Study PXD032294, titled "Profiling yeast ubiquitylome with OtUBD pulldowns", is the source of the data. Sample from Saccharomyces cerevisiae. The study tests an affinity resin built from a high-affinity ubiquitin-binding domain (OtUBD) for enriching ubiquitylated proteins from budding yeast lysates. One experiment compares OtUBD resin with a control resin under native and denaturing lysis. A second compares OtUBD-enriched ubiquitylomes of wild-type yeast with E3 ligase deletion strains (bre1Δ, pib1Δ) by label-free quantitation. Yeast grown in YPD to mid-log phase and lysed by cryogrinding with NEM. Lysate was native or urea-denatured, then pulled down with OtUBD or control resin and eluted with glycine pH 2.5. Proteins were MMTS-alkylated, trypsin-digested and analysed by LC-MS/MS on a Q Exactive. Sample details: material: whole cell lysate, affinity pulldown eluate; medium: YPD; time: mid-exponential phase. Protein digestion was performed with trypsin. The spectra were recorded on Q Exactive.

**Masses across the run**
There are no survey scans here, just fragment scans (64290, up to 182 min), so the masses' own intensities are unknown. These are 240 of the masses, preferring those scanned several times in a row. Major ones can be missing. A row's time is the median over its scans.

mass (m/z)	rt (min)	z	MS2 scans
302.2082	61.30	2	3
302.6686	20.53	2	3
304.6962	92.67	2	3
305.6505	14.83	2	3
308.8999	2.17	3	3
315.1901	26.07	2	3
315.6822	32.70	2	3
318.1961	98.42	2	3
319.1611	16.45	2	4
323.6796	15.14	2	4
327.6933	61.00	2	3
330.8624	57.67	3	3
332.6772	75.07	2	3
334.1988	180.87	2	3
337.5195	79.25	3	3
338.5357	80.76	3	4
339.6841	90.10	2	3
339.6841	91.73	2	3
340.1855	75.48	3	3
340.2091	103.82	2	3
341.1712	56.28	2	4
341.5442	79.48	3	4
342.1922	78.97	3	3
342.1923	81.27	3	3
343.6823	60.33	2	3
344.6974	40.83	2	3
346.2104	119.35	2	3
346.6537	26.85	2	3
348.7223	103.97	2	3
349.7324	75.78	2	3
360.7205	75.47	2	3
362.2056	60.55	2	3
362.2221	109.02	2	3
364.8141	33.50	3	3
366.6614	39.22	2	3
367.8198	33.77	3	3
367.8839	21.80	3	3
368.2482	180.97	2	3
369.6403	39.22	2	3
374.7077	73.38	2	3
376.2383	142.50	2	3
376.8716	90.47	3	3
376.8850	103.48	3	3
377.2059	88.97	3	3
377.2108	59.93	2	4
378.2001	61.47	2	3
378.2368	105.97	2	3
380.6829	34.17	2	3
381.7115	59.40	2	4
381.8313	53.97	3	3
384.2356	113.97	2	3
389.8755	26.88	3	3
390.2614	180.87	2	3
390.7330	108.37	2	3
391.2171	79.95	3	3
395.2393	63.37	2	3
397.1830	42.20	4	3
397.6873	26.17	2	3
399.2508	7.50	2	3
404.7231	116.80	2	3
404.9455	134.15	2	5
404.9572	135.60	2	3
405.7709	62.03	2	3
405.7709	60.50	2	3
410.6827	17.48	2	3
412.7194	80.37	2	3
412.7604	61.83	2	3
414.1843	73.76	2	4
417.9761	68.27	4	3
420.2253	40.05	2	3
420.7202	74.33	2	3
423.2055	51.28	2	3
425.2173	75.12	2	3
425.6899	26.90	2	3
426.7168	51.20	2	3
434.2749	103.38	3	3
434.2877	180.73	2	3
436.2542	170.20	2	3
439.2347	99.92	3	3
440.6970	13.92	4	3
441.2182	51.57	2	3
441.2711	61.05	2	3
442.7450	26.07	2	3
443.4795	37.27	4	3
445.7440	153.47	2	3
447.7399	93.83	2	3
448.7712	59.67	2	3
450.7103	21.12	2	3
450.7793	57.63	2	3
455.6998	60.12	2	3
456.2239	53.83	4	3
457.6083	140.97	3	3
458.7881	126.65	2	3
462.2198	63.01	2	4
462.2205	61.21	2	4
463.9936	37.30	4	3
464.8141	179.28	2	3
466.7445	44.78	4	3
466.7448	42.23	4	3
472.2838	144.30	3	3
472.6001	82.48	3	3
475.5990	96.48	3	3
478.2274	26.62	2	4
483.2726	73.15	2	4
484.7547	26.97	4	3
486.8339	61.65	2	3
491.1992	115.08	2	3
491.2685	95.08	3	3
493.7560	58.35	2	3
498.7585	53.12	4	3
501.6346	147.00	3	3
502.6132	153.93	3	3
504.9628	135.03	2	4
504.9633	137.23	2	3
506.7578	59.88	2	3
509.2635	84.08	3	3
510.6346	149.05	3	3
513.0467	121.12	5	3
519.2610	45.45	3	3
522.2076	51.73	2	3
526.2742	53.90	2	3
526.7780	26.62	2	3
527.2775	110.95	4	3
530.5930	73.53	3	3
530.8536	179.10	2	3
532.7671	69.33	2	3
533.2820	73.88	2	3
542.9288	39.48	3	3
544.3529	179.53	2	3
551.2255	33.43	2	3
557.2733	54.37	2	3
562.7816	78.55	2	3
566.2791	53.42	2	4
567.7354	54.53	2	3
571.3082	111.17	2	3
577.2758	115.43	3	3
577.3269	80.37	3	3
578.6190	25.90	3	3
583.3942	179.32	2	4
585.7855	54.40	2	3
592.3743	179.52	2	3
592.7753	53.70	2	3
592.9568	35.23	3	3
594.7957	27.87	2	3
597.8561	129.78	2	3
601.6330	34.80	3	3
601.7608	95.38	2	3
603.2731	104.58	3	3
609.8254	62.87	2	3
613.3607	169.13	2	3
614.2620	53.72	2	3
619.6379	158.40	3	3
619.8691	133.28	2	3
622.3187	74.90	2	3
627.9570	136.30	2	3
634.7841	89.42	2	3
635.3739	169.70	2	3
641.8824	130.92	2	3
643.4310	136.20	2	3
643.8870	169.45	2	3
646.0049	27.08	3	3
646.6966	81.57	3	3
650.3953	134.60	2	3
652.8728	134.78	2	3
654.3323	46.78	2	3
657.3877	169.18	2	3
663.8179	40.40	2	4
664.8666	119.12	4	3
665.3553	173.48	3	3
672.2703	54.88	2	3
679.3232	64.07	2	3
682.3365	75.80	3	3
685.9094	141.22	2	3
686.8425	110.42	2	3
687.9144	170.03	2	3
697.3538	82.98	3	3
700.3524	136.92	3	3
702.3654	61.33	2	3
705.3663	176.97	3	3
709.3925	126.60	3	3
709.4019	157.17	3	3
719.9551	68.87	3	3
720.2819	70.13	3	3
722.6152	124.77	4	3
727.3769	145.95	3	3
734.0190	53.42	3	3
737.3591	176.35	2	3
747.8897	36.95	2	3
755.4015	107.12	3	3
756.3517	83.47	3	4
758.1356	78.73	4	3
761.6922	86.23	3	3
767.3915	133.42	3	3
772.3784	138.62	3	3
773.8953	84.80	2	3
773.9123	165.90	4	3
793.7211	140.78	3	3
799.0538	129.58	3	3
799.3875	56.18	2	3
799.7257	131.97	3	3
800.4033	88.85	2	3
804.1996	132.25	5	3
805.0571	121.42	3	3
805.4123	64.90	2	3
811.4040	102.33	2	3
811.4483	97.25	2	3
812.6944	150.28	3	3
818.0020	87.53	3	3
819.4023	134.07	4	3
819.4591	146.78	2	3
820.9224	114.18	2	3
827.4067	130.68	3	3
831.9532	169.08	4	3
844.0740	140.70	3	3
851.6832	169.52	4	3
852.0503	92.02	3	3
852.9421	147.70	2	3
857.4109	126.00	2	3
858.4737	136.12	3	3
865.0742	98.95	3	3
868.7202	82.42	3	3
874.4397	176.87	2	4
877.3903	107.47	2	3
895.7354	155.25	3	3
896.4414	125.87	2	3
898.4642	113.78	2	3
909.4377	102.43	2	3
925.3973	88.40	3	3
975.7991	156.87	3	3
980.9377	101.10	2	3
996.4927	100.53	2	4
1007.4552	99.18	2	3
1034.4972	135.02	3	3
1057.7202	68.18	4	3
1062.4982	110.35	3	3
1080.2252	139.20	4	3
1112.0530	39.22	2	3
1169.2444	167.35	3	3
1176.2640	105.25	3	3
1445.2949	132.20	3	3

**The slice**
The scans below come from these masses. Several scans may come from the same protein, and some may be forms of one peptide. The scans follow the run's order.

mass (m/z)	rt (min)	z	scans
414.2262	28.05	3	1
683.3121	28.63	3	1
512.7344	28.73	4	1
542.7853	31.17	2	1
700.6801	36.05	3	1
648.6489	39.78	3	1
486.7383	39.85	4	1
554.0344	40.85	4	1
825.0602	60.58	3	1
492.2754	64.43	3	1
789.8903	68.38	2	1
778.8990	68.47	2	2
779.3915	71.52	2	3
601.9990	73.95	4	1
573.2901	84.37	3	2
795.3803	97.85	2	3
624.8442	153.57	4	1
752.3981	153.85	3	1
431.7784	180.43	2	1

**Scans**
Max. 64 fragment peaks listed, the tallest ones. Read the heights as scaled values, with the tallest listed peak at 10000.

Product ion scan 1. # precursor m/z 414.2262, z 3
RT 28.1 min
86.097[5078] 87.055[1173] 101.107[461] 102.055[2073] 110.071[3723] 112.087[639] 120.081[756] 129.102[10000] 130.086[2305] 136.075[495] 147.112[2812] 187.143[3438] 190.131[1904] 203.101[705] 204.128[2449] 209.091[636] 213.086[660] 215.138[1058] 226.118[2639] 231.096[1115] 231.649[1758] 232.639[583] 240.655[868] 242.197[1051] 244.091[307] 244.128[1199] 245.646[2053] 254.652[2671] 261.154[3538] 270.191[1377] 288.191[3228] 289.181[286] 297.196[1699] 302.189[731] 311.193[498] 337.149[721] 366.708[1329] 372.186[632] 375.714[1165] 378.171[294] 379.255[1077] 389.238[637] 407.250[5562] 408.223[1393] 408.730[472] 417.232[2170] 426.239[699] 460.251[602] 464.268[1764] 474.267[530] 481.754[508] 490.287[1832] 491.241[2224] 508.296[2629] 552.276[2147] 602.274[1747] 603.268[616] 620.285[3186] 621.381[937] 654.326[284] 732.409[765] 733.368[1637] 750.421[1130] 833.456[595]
Sequence: RIHTLETENK
How sure: 0.99
What each peak is: 86.097 = imm L/I, 87.055 = imm N, 101.107 = imm K, 102.055 = imm E, 110.071 = imm H, 112.087 = imm R-NH3, 129.102 = y1-H2O, 130.086 = y1-NH3, 147.112 = y1, 187.143 = internal TL-CO, 203.101 = internal ET-CO, 204.128 = b3++, 213.086 = internal ET-H2O, 215.138 = internal TL, 231.096 = internal ET, 242.197 = a2, 244.091 = internal EN, 244.128 = y2-NH3, 245.646 = b4-H2O++, 254.652 = b4++, 261.154 = y2, 270.191 = b2, 302.189 = b5-H2O++, 311.193 = b5++, 366.708 = b6-H2O++, 372.186 = y3-H2O, 375.714 = b6++, 379.255 = a3, 389.238 = b3-H2O, 407.250 = b3, 408.223 = precursor-H2O+++, 417.232 = b7-H2O++, 426.239 = b7++, 481.754 = b8-H2O++, 490.287 = b4-H2O, 491.241 = y4, 508.296 = b4, 602.274 = y5-H2O, 620.285 = y5, 621.381 = b5, 732.409 = b6-H2O, 733.368 = y6, 750.421 = b6, 833.456 = b7-H2O

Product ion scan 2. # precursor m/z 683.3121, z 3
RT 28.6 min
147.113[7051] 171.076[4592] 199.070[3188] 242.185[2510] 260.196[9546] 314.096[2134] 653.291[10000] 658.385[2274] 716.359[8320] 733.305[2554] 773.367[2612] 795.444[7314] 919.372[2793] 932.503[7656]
Sequence: ESDGNNGNDNVHHNNAVIK
How sure: 0.90
What each peak is: 147.113 = y1, 199.070 = b2-H2O, 242.185 = y2-H2O, 260.196 = y2, 314.096 = b3-H2O, 658.385 = y6, 716.359 = y13++, 773.367 = y14++, 795.444 = y7, 932.503 = y8

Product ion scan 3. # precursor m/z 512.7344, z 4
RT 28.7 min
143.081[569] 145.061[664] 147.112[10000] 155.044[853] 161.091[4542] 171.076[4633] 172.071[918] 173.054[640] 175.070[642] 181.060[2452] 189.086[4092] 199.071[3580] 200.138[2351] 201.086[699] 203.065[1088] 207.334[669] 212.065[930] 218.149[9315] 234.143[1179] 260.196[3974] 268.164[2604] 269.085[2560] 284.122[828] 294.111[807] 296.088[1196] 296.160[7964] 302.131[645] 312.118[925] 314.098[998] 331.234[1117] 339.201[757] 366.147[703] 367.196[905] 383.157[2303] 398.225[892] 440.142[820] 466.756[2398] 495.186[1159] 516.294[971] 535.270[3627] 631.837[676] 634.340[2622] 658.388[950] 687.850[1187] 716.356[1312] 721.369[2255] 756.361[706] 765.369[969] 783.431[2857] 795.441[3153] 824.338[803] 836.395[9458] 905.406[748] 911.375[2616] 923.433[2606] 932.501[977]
Same neutral mass as scan 2, in a different charge state and at about the same time. Shared peaks include that scan's y1, y2, y6, y7, y8 and y13++.
Sequence: ESDGNNGNDNVHHNNAVIK
How sure: 0.90
What each peak is: 147.112 = y1, 189.086 = a2, 199.071 = b2-H2O, 260.196 = y2, 314.098 = b3-H2O, 398.225 = y7++, 466.756 = y8++, 516.294 = y9++, 658.388 = y6, 687.850 = y12++, 716.356 = y13++, 795.441 = y7, 932.501 = y8

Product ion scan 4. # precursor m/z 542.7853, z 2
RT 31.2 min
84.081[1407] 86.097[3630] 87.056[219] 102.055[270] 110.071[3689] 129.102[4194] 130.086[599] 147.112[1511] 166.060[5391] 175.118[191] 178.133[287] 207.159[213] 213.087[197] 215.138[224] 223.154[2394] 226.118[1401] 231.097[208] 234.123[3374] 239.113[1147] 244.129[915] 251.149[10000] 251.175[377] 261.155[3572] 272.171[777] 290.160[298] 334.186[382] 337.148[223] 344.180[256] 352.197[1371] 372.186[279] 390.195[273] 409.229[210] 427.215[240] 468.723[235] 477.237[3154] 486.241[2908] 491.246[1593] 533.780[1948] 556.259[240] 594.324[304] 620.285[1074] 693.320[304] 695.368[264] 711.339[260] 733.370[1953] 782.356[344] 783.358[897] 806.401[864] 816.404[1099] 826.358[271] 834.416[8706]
Compared with scan 1, this peptide measures about 156.10 Da lighter. Shared peaks include that scan's y1, y2, y4, y5 and y6. Moved by the same mass: scan 1's b3 to 251.149 (b2 here), b4 to 352.197 (b3 here), b6 to 594.324 (b5 here).
Sequence: IHTLETENK
How sure: 0.99
What each peak is: 84.081 = imm K-NH3, 86.097 = imm L/I, 87.056 = imm N, 102.055 = imm E, 110.071 = imm H, 129.102 = y1-H2O, 130.086 = y1-NH3, 147.112 = y1, 213.087 = internal ET-H2O, 215.138 = internal TL, 223.154 = a2, 231.097 = internal ET, 239.113 = internal HT, 244.129 = y2-NH3, 251.149 = b2, 261.155 = y2, 334.186 = b3-H2O, 344.180 = internal TLE, 352.197 = b3, 372.186 = y3-H2O, 390.195 = y3, 477.237 = y8-H2O++, 486.241 = y8++, 491.246 = y4, 533.780 = precursor-H2O++, 594.324 = b5, 620.285 = y5, 695.368 = b6, 733.370 = y6, 806.401 = b7-H2O, 816.404 = y7-H2O, 834.416 = y7

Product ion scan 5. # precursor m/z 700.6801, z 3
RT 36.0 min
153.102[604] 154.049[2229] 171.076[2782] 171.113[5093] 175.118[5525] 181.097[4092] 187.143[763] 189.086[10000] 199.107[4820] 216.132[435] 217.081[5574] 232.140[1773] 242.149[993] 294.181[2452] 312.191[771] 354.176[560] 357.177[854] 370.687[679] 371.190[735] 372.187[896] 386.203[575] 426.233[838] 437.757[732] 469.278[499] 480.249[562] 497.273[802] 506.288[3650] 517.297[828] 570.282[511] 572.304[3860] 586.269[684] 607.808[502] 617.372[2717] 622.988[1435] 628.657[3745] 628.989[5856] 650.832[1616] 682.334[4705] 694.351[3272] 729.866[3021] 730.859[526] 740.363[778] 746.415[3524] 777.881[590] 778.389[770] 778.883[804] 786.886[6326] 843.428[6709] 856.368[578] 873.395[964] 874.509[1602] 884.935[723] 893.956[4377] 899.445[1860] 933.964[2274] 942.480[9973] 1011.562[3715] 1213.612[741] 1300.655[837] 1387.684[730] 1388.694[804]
Sequence: SEPTLNASSSDHKENSLKR
How sure: 0.99
What each peak is: 171.113 = internal PT-CO, 175.118 = y1, 181.097 = internal PT-H2O, 189.086 = a2, 199.107 = internal PT, 217.081 = b2, 294.181 = internal PTL-H2O, 312.191 = internal PTL, 354.176 = internal KEN-H2O, 372.187 = internal KEN, 386.203 = internal LNAS, 426.233 = internal PTLN, 437.757 = y7++, 497.273 = internal PTLNA, 506.288 = y8++, 617.372 = y5, 628.657 = y17+++, 628.989 = y17+++ iso1, 650.832 = y11++, 694.351 = y12++, 729.866 = y13++, 746.415 = y6, 777.881 = y14-H2O++, 778.389 = y14-H2O++ iso1, 786.886 = y14++, 843.428 = y15++, 874.509 = y7, 893.956 = y16++, 933.964 = y17-NH3++, 942.480 = y17++, 1011.562 = y8, 1300.655 = y11, 1387.684 = y12, 1388.694 = y12 iso1

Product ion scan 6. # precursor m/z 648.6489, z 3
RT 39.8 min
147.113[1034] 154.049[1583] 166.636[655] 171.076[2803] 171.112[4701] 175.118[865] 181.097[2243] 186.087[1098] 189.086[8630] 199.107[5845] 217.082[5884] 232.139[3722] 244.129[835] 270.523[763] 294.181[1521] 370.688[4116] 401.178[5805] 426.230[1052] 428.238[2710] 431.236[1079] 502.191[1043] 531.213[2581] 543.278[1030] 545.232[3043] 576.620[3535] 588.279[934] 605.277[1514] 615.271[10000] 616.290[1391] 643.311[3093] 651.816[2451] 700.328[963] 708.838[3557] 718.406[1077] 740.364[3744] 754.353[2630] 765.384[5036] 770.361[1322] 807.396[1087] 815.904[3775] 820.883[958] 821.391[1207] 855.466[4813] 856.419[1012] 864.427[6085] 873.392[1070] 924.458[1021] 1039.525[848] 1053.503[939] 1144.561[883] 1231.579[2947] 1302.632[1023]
Against scan 5, this peptide measures about 156.09 Da lighter. The peaks in common include that scan's b2. Shifted by that mass, divided by the ion's charge: that scan's y7 to 718.406 (y6 here), y8 to 855.466 (y7 here), y8++ to 428.238 (y7++ here), y11 to 1144.561 (y10 here), y12 to 1231.579 (y11 here).
Sequence: SEPTLNASSSDHKENSLK
How sure: 0.99
What each peak is: 147.113 = y1, 171.112 = internal PT-CO, 181.097 = internal PT-H2O, 186.087 = internal NA, 189.086 = a2, 199.107 = internal PT, 217.082 = b2, 428.238 = y7++, 576.620 = y16+++, 616.290 = y11++, 643.311 = y12-NH3++, 651.816 = y12++, 700.328 = y13-NH3++, 708.838 = y13++, 718.406 = y6, 765.384 = y14++, 807.396 = y15-NH3++, 815.904 = y15++, 855.466 = y7, 864.427 = y16++, 1039.525 = y9-H2O, 1144.561 = y10, 1231.579 = y11, 1302.632 = y12

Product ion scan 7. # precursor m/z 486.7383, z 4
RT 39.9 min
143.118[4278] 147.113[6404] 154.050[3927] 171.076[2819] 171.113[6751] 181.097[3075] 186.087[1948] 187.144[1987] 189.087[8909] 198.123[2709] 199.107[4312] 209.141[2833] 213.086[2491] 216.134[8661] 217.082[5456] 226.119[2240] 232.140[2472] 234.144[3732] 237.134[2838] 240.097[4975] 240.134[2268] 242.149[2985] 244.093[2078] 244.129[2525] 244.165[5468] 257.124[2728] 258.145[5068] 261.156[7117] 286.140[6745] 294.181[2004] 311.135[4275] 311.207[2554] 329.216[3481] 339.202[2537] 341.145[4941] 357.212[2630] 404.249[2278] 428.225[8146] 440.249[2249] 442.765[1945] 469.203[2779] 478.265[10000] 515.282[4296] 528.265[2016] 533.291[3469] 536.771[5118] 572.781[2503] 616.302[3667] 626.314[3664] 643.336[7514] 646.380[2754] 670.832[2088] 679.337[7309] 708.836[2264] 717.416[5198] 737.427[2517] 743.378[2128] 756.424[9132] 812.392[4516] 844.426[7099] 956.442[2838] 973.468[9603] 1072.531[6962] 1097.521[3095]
The same neutral mass as scan 6, at another charge and at about the same time. The peaks in common include that scan's b2, y1, y11++ and y13++.
Sequence: SEPTLNASSSDHKENSLK
How sure: 0.90
What each peak is: 147.113 = y1, 189.087 = a2, 217.082 = b2, 286.140 = a3, 329.216 = y3-H2O, 528.265 = b5, 572.781 = y10++, 616.302 = y11++, 708.836 = y13++

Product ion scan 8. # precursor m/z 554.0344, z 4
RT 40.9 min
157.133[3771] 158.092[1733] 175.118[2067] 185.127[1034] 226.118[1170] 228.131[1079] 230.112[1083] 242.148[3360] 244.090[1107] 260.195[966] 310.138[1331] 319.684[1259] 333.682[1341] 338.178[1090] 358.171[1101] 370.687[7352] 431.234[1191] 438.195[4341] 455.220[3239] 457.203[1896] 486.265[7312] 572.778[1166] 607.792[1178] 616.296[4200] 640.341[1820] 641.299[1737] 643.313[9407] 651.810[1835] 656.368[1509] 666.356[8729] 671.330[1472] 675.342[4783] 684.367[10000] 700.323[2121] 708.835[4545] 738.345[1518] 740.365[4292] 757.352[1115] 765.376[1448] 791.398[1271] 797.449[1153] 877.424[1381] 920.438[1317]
Against scan 6, this peptide measures about 269.18 Da heavier. Recurring here: scan 6's y11++, y12++, y13++ and y14++. Shifted by that mass: scan 6's b2 to 486.265 (b4 here).
Sequence: IRSEPTLNASSSDHKENSLK
How sure: 0.90
What each peak is: 228.131 = internal LN, 244.090 = internal EN, 260.195 = y2, 333.682 = b6-H2O++, 486.265 = b4, 572.778 = y10++, 616.296 = y11++, 651.810 = y12++, 656.368 = a6, 666.356 = b6-H2O, 684.367 = b6, 700.323 = y13-NH3++, 708.835 = y13++, 765.376 = y14++, 797.449 = b7, 920.438 = y17-NH3++

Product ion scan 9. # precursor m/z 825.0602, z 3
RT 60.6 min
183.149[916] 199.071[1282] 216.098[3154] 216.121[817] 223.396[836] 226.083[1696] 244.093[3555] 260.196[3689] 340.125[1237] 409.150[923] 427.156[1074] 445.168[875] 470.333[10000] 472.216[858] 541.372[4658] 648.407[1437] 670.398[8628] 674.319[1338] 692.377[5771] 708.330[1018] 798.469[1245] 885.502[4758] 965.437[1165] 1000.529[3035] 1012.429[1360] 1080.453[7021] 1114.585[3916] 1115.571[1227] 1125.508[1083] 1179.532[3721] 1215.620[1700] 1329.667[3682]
Sequence: ENNSNN(deam)NKNINTNDSQEAPILK picked at isotope +1
How sure: 0.25
Other candidates: ENNSNNN(deam)KNINTNDSQEAPILK picked at isotope +1 (0.25); ENNSN(deam)NNKNINTNDSQEAPILK picked at isotope +1 (0.20); ENNSNNNKN(deam)INTNDSQEAPILK picked at isotope +1 (0.15)
What each peak is for the first candidate: 216.098 = a2, 226.083 = b2-H2O, 244.093 = b2, 260.196 = y2, 340.125 = b3-H2O, 427.156 = b4-H2O, 445.168 = b4, 470.333 = y4, 472.216 = internal NN(deam)NK, 541.372 = y5, 798.469 = y7, 885.502 = y8, 1000.529 = y9, 1114.585 = y10, 1215.620 = y11, 1329.667 = y12

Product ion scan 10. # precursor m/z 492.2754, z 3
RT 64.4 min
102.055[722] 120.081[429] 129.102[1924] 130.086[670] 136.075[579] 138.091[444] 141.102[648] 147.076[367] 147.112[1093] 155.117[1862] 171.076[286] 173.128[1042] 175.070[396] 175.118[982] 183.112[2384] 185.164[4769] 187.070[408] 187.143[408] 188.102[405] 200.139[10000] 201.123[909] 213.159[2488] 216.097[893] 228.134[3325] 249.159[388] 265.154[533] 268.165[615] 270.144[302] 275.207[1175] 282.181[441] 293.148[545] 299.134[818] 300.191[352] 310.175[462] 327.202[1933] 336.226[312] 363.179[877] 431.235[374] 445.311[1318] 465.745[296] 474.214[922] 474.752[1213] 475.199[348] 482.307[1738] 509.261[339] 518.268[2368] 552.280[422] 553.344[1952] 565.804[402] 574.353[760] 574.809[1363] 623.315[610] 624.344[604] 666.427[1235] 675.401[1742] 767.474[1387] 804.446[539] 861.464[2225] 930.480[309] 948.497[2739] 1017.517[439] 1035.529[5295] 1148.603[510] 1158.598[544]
Sequence: NLVLSSGETEGIKK
How sure: 0.99
What each peak is: 102.055 = imm E, 129.102 = y1-H2O, 130.086 = y1-NH3, 147.076 = internal SS-CO, 147.112 = y1, 173.128 = internal LS-CO, 175.070 = internal SS, 183.112 = internal LS-H2O, 185.164 = internal LV-CO, 187.070 = internal GE, 200.139 = a2, 201.123 = internal LS, 213.159 = internal LV, 228.134 = b2, 275.207 = y2, 282.181 = internal VLS-H2O, 300.191 = internal VLS, 310.175 = b3-NH3, 327.202 = b3, 431.235 = y8++, 445.311 = y4, 465.745 = y9-H2O++, 474.752 = y9++, 509.261 = y10-H2O++, 518.268 = y10++, 565.804 = y11-H2O++, 574.353 = y5, 574.809 = y11++, 624.344 = y12++, 675.401 = y6, 804.446 = y7, 861.464 = y8, 930.480 = y9-H2O, 948.497 = y9, 1017.517 = y10-H2O, 1035.529 = y10, 1148.603 = y11
Probable co-eluting peptide: NTTIAPPIR (2+), giving 175.118 = y1, 216.097 = b2, 482.307 = y4, 553.344 = y5, 666.427 = y6, 767.474 = y7

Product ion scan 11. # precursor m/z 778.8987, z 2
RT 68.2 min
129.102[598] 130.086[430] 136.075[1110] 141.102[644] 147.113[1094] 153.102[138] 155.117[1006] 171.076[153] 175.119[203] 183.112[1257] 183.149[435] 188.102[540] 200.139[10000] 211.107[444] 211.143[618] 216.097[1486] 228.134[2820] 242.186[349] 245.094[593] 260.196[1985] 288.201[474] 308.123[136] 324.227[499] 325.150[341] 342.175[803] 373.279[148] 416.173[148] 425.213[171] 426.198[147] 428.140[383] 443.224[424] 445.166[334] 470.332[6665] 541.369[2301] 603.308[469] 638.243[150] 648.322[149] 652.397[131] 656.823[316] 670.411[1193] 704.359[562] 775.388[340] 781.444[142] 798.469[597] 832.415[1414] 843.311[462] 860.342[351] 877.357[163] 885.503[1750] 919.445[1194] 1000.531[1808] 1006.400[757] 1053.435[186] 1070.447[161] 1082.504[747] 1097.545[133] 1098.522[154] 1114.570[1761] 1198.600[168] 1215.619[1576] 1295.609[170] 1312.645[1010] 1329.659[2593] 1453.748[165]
Sequence: NINTNDSQEAPILK
How sure: 0.99
What each peak is: 129.102 = y1-H2O, 130.086 = y1-NH3, 147.113 = y1, 183.149 = internal PI-CO, 188.102 = internal NT-CO, 200.139 = a2, 211.107 = b2-NH3, 211.143 = internal PI, 216.097 = internal NT, 228.134 = b2, 242.186 = y2-H2O, 260.196 = y2, 324.227 = internal PIL, 325.150 = b3-NH3, 342.175 = b3, 373.279 = y3, 425.213 = b4-H2O, 426.198 = b4-NH3, 443.224 = b4, 445.166 = internal NTND, 470.332 = y4, 541.369 = y5, 652.397 = y6-H2O, 656.823 = y12-NH3++, 670.411 = y6, 781.444 = y7-NH3, 798.469 = y7, 885.503 = y8, 1000.531 = y9, 1097.545 = y10-NH3, 1114.570 = y10, 1198.600 = y11-NH3, 1215.619 = y11, 1312.645 = y12-NH3, 1329.659 = y12
Probable co-eluting peptide: AGYNYHGNEPM(ox)YSGATGEELR (3+), giving 175.119 = y1, 288.201 = y2, 603.308 = y5, 704.359 = y6, 775.388 = y7, 832.415 = y8, 877.357 = b8, 919.445 = y9, 1006.400 = b9, 1082.504 = y10

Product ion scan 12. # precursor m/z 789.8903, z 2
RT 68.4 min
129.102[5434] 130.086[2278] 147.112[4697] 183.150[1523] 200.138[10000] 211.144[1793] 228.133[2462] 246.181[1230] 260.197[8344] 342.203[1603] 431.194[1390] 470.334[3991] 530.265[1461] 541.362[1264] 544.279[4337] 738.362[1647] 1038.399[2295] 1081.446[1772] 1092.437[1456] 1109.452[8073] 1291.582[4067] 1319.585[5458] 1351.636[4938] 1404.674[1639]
Sequence: NINTNDSQEAPILK with a sodium ion in place of a proton (+21.982 Da) (unlocalised)
How sure: 0.40
What each peak is: 129.102 = y1-H2O, 130.086 = y1-NH3, 147.112 = y1, 183.150 = internal PI-CO, 200.138 = a2, 211.144 = internal PI, 228.133 = b2, 260.197 = y2, 470.334 = y4, 541.362 = y5, 1038.399 = b9, 1081.446 = a10, 1092.437 = b10-NH3, 1109.452 = b10, 1291.582 = a12, 1319.585 = b12, 1351.636 = y12

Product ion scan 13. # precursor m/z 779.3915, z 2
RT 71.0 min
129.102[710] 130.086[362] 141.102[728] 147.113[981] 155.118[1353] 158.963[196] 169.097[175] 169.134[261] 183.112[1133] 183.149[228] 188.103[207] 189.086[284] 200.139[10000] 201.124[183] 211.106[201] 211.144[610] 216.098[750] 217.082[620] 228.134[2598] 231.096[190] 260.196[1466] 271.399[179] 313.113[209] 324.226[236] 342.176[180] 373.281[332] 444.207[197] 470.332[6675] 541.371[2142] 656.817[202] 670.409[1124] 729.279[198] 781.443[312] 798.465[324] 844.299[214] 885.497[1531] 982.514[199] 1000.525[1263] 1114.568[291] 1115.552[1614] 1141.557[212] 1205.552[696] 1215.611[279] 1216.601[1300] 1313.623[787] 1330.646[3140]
Against scan 11, the neutral mass is about 0.99 Da heavier. The peaks in common include scan 11's y2, y3, y4, y5, y6, y7, y8 and y9. Shifted by that mass: scan 11's y10 to 1115.552, y11 to 1216.601, y12 to 1330.646.
Sequence: NINTN(deam)DSQEAPILK
How sure: 0.90
What each peak is: 129.102 = y1-H2O, 130.086 = y1-NH3, 141.102 = internal AP-CO, 147.113 = y1, 169.097 = internal AP, 183.149 = internal PI-CO, 188.103 = internal NT-CO, 189.086 = internal TN(deam)-CO, 200.139 = a2, 211.106 = b2-NH3, 211.144 = internal PI, 216.098 = internal NT, 217.082 = internal TN(deam), 228.134 = b2, 260.196 = y2, 324.226 = internal PIL, 342.176 = b3, 373.281 = y3, 444.207 = internal INTN(deam), 470.332 = y4, 541.371 = y5, 656.817 = y12-H2O++, 670.409 = y6, 781.443 = y7-NH3, 798.465 = y7, 885.497 = y8, 982.514 = y9-H2O, 1000.525 = y9, 1115.552 = y10, 1216.601 = y11, 1313.623 = y12-NH3, 1330.646 = y12

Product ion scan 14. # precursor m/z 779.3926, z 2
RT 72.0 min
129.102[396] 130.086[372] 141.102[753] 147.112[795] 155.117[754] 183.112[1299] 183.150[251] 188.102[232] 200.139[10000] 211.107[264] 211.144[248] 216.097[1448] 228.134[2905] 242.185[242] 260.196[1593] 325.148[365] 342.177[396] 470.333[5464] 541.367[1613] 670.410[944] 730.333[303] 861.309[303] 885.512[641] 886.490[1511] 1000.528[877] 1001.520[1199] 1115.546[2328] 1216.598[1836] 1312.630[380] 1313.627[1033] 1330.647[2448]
The same precursor as scan 13. Shared peaks include scan 13's y2, y4, y5, y6, y9, y10, y11 and y12.
Sequence: NINTN(deam)DSQEAPILK
How sure: 0.90
Other candidates: NINTNDSQ(deam)EAPILK (0.10)
Too few site-determining ions to place the modification firmly.
What each peak is for the first candidate: 129.102 = y1-H2O, 130.086 = y1-NH3, 147.112 = y1, 183.150 = internal PI-CO, 188.102 = internal NT-CO, 200.139 = a2, 211.107 = b2-NH3, 211.144 = internal PI, 216.097 = internal NT, 228.134 = b2, 242.185 = y2-H2O, 260.196 = y2, 325.148 = b3-NH3, 342.177 = b3, 470.333 = y4, 541.367 = y5, 670.410 = y6, 1000.528 = y9, 1115.546 = y10, 1216.598 = y11, 1312.630 = y12-H2O, 1313.627 = y12-NH3, 1330.647 = y12

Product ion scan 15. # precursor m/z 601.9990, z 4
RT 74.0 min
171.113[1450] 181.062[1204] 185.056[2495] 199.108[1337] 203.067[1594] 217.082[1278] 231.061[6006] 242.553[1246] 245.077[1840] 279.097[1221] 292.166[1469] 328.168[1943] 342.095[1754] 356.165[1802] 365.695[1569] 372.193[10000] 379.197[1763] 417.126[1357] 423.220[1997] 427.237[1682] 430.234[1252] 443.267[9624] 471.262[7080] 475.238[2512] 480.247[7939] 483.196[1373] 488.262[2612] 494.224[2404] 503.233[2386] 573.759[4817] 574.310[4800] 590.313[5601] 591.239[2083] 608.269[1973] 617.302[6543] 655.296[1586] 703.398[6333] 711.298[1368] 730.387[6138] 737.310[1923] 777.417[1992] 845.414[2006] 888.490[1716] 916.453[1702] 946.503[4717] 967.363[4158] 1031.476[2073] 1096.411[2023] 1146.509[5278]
Sequence: KYSDNEDDEYDDADLHGFEK
How sure: 0.99
What each peak is: 185.056 = internal SD-H2O, 203.067 = internal SD, 217.082 = internal ED-CO, 231.061 = internal DD, 245.077 = internal ED, 279.097 = internal YD, 292.166 = b2, 365.695 = y6++, 379.197 = b3, 417.126 = internal DDAD, 423.220 = y3, 480.247 = y4, 494.224 = b4, 573.759 = y10++, 591.239 = b5-NH3, 608.269 = b5, 617.302 = y5, 655.296 = y11++, 711.298 = y12-NH3++, 730.387 = y6, 737.310 = b6, 845.414 = y7, 916.453 = y8, 967.363 = b8, 1031.476 = y9, 1096.411 = b9, 1146.509 = y10

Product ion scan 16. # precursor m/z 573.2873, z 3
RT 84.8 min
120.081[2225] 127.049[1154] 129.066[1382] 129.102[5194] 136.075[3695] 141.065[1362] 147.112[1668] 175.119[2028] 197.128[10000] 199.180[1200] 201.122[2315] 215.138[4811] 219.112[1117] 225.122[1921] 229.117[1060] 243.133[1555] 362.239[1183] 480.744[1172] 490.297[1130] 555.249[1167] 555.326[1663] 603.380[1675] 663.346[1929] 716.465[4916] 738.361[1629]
Sequence: ELGDDDEDLLIQSKK
How sure: 0.90
What each peak is: 129.102 = y1-H2O, 147.112 = y1, 215.138 = a2, 225.122 = b2-H2O, 243.133 = b2, 362.239 = y3, 490.297 = y4, 603.380 = y5, 716.465 = y6, 738.361 = y13++

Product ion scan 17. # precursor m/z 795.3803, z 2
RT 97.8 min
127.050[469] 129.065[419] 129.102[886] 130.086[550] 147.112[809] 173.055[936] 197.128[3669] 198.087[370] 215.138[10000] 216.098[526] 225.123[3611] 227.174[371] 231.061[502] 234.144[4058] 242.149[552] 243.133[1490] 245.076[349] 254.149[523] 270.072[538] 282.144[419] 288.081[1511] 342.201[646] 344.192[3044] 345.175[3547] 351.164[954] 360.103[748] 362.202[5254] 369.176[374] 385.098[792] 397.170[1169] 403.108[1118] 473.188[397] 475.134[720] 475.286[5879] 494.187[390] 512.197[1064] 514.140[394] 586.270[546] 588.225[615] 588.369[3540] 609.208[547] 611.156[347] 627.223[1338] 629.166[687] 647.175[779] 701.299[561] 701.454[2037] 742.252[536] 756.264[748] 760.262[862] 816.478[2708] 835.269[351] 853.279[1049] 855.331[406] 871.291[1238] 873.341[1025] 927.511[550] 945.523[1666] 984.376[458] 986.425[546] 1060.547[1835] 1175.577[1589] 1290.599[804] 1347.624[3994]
Against scan 16, the neutral mass is about 128.09 Da lighter. Recurring here: that scan's b2 and y1. Shifted by that mass: scan 16's y3 to 234.144 (y2 here), y4 to 362.202 (y3 here), y5 to 475.286 (y4 here), y6 to 588.369 (y5 here).
Sequence: ELGDDDEDLLIQSK
How sure: 0.99
What each peak is: 129.102 = y1-H2O, 130.086 = y1-NH3, 147.112 = y1, 173.055 = internal GD, 198.087 = internal QS-H2O, 215.138 = a2, 216.098 = internal QS, 225.123 = b2-H2O, 227.174 = internal LL, 231.061 = internal DD, 234.144 = y2, 242.149 = internal IQ, 243.133 = b2, 245.076 = internal DE, 282.144 = b3-H2O, 288.081 = internal GDD, 342.201 = internal DLL, 344.192 = y3-H2O, 345.175 = y3-NH3, 360.103 = internal DDE, 362.202 = y3, 397.170 = b4-H2O, 403.108 = internal GDDD, 473.188 = internal DEDL, 475.286 = y4, 512.197 = b5-H2O, 588.369 = y5, 627.223 = b6-H2O, 701.454 = y6, 756.264 = b7-H2O, 816.478 = y7, 871.291 = b8-H2O, 927.511 = y8-H2O, 945.523 = y8, 984.376 = b9-H2O, 1060.547 = y9, 1175.577 = y10, 1290.599 = y11, 1347.624 = y12

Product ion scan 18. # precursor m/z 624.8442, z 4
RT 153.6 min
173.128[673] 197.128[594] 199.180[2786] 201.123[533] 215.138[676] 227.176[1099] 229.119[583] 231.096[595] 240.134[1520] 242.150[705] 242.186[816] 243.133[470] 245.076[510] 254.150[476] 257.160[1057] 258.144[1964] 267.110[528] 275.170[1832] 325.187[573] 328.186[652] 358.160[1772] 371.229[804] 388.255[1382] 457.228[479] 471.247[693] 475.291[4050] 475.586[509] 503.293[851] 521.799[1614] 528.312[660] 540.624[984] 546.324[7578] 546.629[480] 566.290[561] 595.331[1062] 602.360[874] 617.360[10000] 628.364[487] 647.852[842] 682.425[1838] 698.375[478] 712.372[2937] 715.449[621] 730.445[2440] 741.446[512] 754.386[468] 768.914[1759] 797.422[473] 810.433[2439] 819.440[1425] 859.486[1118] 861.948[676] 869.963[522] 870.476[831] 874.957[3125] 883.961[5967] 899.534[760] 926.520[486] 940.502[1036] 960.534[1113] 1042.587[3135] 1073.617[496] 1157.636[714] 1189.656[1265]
Sequence: LKEKELESSIHELTEIAASLQK
How sure: 0.99
What each peak is: 173.128 = internal SI-CO, 197.128 = internal LT-H2O, 201.123 = internal SI, 215.138 = internal LT, 231.096 = internal TE, 242.150 = internal LQ, 242.186 = b2, 243.133 = internal EL, 257.160 = y2-H2O, 258.144 = y2-NH3, 267.110 = internal HE, 275.170 = y2, 371.229 = b3, 388.255 = y3, 475.291 = y4, 528.312 = y5-H2O, 546.324 = y5, 546.629 = b14+++, 617.360 = y6, 628.364 = b5, 647.852 = b11++, 712.372 = b12++, 730.445 = y7, 741.446 = b6, 768.914 = b13++, 810.433 = b14-H2O++, 819.440 = b14++, 859.486 = y8, 874.957 = b15-H2O++, 883.961 = b15++, 940.502 = b16++, 960.534 = y9, 1073.617 = y10, 1157.636 = b10

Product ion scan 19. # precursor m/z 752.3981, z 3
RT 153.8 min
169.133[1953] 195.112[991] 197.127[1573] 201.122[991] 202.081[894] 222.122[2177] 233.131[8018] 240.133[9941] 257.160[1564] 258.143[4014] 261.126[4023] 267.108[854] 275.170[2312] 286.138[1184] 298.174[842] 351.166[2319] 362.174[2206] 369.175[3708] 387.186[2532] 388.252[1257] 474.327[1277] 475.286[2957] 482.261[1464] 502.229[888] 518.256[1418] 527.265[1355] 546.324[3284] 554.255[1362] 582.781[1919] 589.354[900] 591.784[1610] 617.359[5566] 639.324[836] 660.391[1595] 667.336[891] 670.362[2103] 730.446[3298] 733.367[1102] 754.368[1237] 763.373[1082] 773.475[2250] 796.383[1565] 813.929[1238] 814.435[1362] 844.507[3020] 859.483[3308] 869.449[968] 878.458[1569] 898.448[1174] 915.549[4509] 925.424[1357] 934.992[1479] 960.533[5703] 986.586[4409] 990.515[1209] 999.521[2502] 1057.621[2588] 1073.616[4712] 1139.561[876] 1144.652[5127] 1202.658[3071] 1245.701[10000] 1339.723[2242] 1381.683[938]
Compared with scan 18, the neutral mass is about 241.18 Da lighter. Recurring here: that scan's y3, y4, y5, y6, y7, y8, y9 and y10. Shifted by that mass, divided by the ion's charge: that scan's b5 to 387.186 (b3 here), b11++ to 527.265 (b9++ here), b12++ to 591.784 (b10++ here), b15++ to 763.373 (b13++ here).
Sequence: EKELESSIHELTEIAASLQK
How sure: 0.99
What each peak is: 201.122 = internal SI, 240.133 = b2-H2O, 257.160 = y2-H2O, 258.143 = b2, 267.108 = internal HE, 275.170 = y2, 369.175 = b3-H2O, 387.186 = b3, 388.252 = y3, 475.286 = y4, 482.261 = b4-H2O, 518.256 = b9-H2O++, 527.265 = b9++, 546.324 = y5, 582.781 = b10-H2O++, 591.784 = b10++, 617.359 = y6, 639.324 = b11-H2O++, 670.362 = y12++, 730.446 = y7, 754.368 = b13-H2O++, 763.373 = b13++, 813.929 = y15++, 814.435 = y15++ iso1, 859.483 = y8, 869.449 = y16-H2O++, 878.458 = y16++, 898.448 = b8-H2O, 934.992 = y17++, 960.533 = y9, 990.515 = y18-H2O++, 999.521 = y18++, 1073.616 = y10, 1202.658 = y11, 1339.723 = y12

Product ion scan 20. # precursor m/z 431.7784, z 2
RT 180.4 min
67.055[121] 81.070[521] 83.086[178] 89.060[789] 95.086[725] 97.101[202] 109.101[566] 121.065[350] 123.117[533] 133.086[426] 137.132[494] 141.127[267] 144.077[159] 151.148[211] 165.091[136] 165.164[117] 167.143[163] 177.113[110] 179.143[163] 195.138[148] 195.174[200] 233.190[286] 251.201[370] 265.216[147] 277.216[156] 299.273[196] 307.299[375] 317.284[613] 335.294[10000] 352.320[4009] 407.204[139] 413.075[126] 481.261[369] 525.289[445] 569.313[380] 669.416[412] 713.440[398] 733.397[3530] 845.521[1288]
Sequence: unidentified

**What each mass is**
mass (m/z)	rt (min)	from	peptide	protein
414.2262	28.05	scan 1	RIHTLETENK	MET4
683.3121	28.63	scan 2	ESDGNNGNDNVHHNNAVIK	MET4
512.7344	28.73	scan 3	ESDGNNGNDNVHHNNAVIK	MET4
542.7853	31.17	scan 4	IHTLETENK	MET4
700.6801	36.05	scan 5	SEPTLNASSSDHKENSLKR	MET4
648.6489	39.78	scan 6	SEPTLNASSSDHKENSLK	MET4
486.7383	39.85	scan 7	SEPTLNASSSDHKENSLK	MET4
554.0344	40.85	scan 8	IRSEPTLNASSSDHKENSLK	MET4
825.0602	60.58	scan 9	ENNSNN(deam)NKNINTNDSQEAPILK picked at isotope +1 (uncertain)	MET4
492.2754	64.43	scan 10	NLVLSSGETEGIKK	MET4
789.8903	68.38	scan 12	NINTNDSQEAPILK plus a sodium ion in place of a proton (+21.982 Da), site not determined (only a guess)	MET4, if the peptide is right
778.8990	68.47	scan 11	NINTNDSQEAPILK	MET4
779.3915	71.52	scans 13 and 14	NINTN(deam)DSQEAPILK	MET4
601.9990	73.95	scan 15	KYSDNEDDEYDDADLHGFEK	MET4
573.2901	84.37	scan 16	ELGDDDEDLLIQSKK	MET4
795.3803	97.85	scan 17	ELGDDDEDLLIQSK	MET4
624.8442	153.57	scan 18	LKEKELESSIHELTEIAASLQK	MET4
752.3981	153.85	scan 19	EKELESSIHELTEIAASLQK	MET4
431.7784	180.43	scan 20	unknown	-

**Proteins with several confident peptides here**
- Scans 1, 2, 3, 4, 5, 6, 7, 8, 9, 10, 11, 13, 14, 15, 16, 17, 18 and 19: 14 peptides of Transcriptional activator of sulfur metabolism MET4 (MET4, P32389). These scans cover residues 402-423, 496-514, 526-546, 562-581, 588-602, 609-640 and 644-657 of its 672 residues. Scan 12 may belong here too.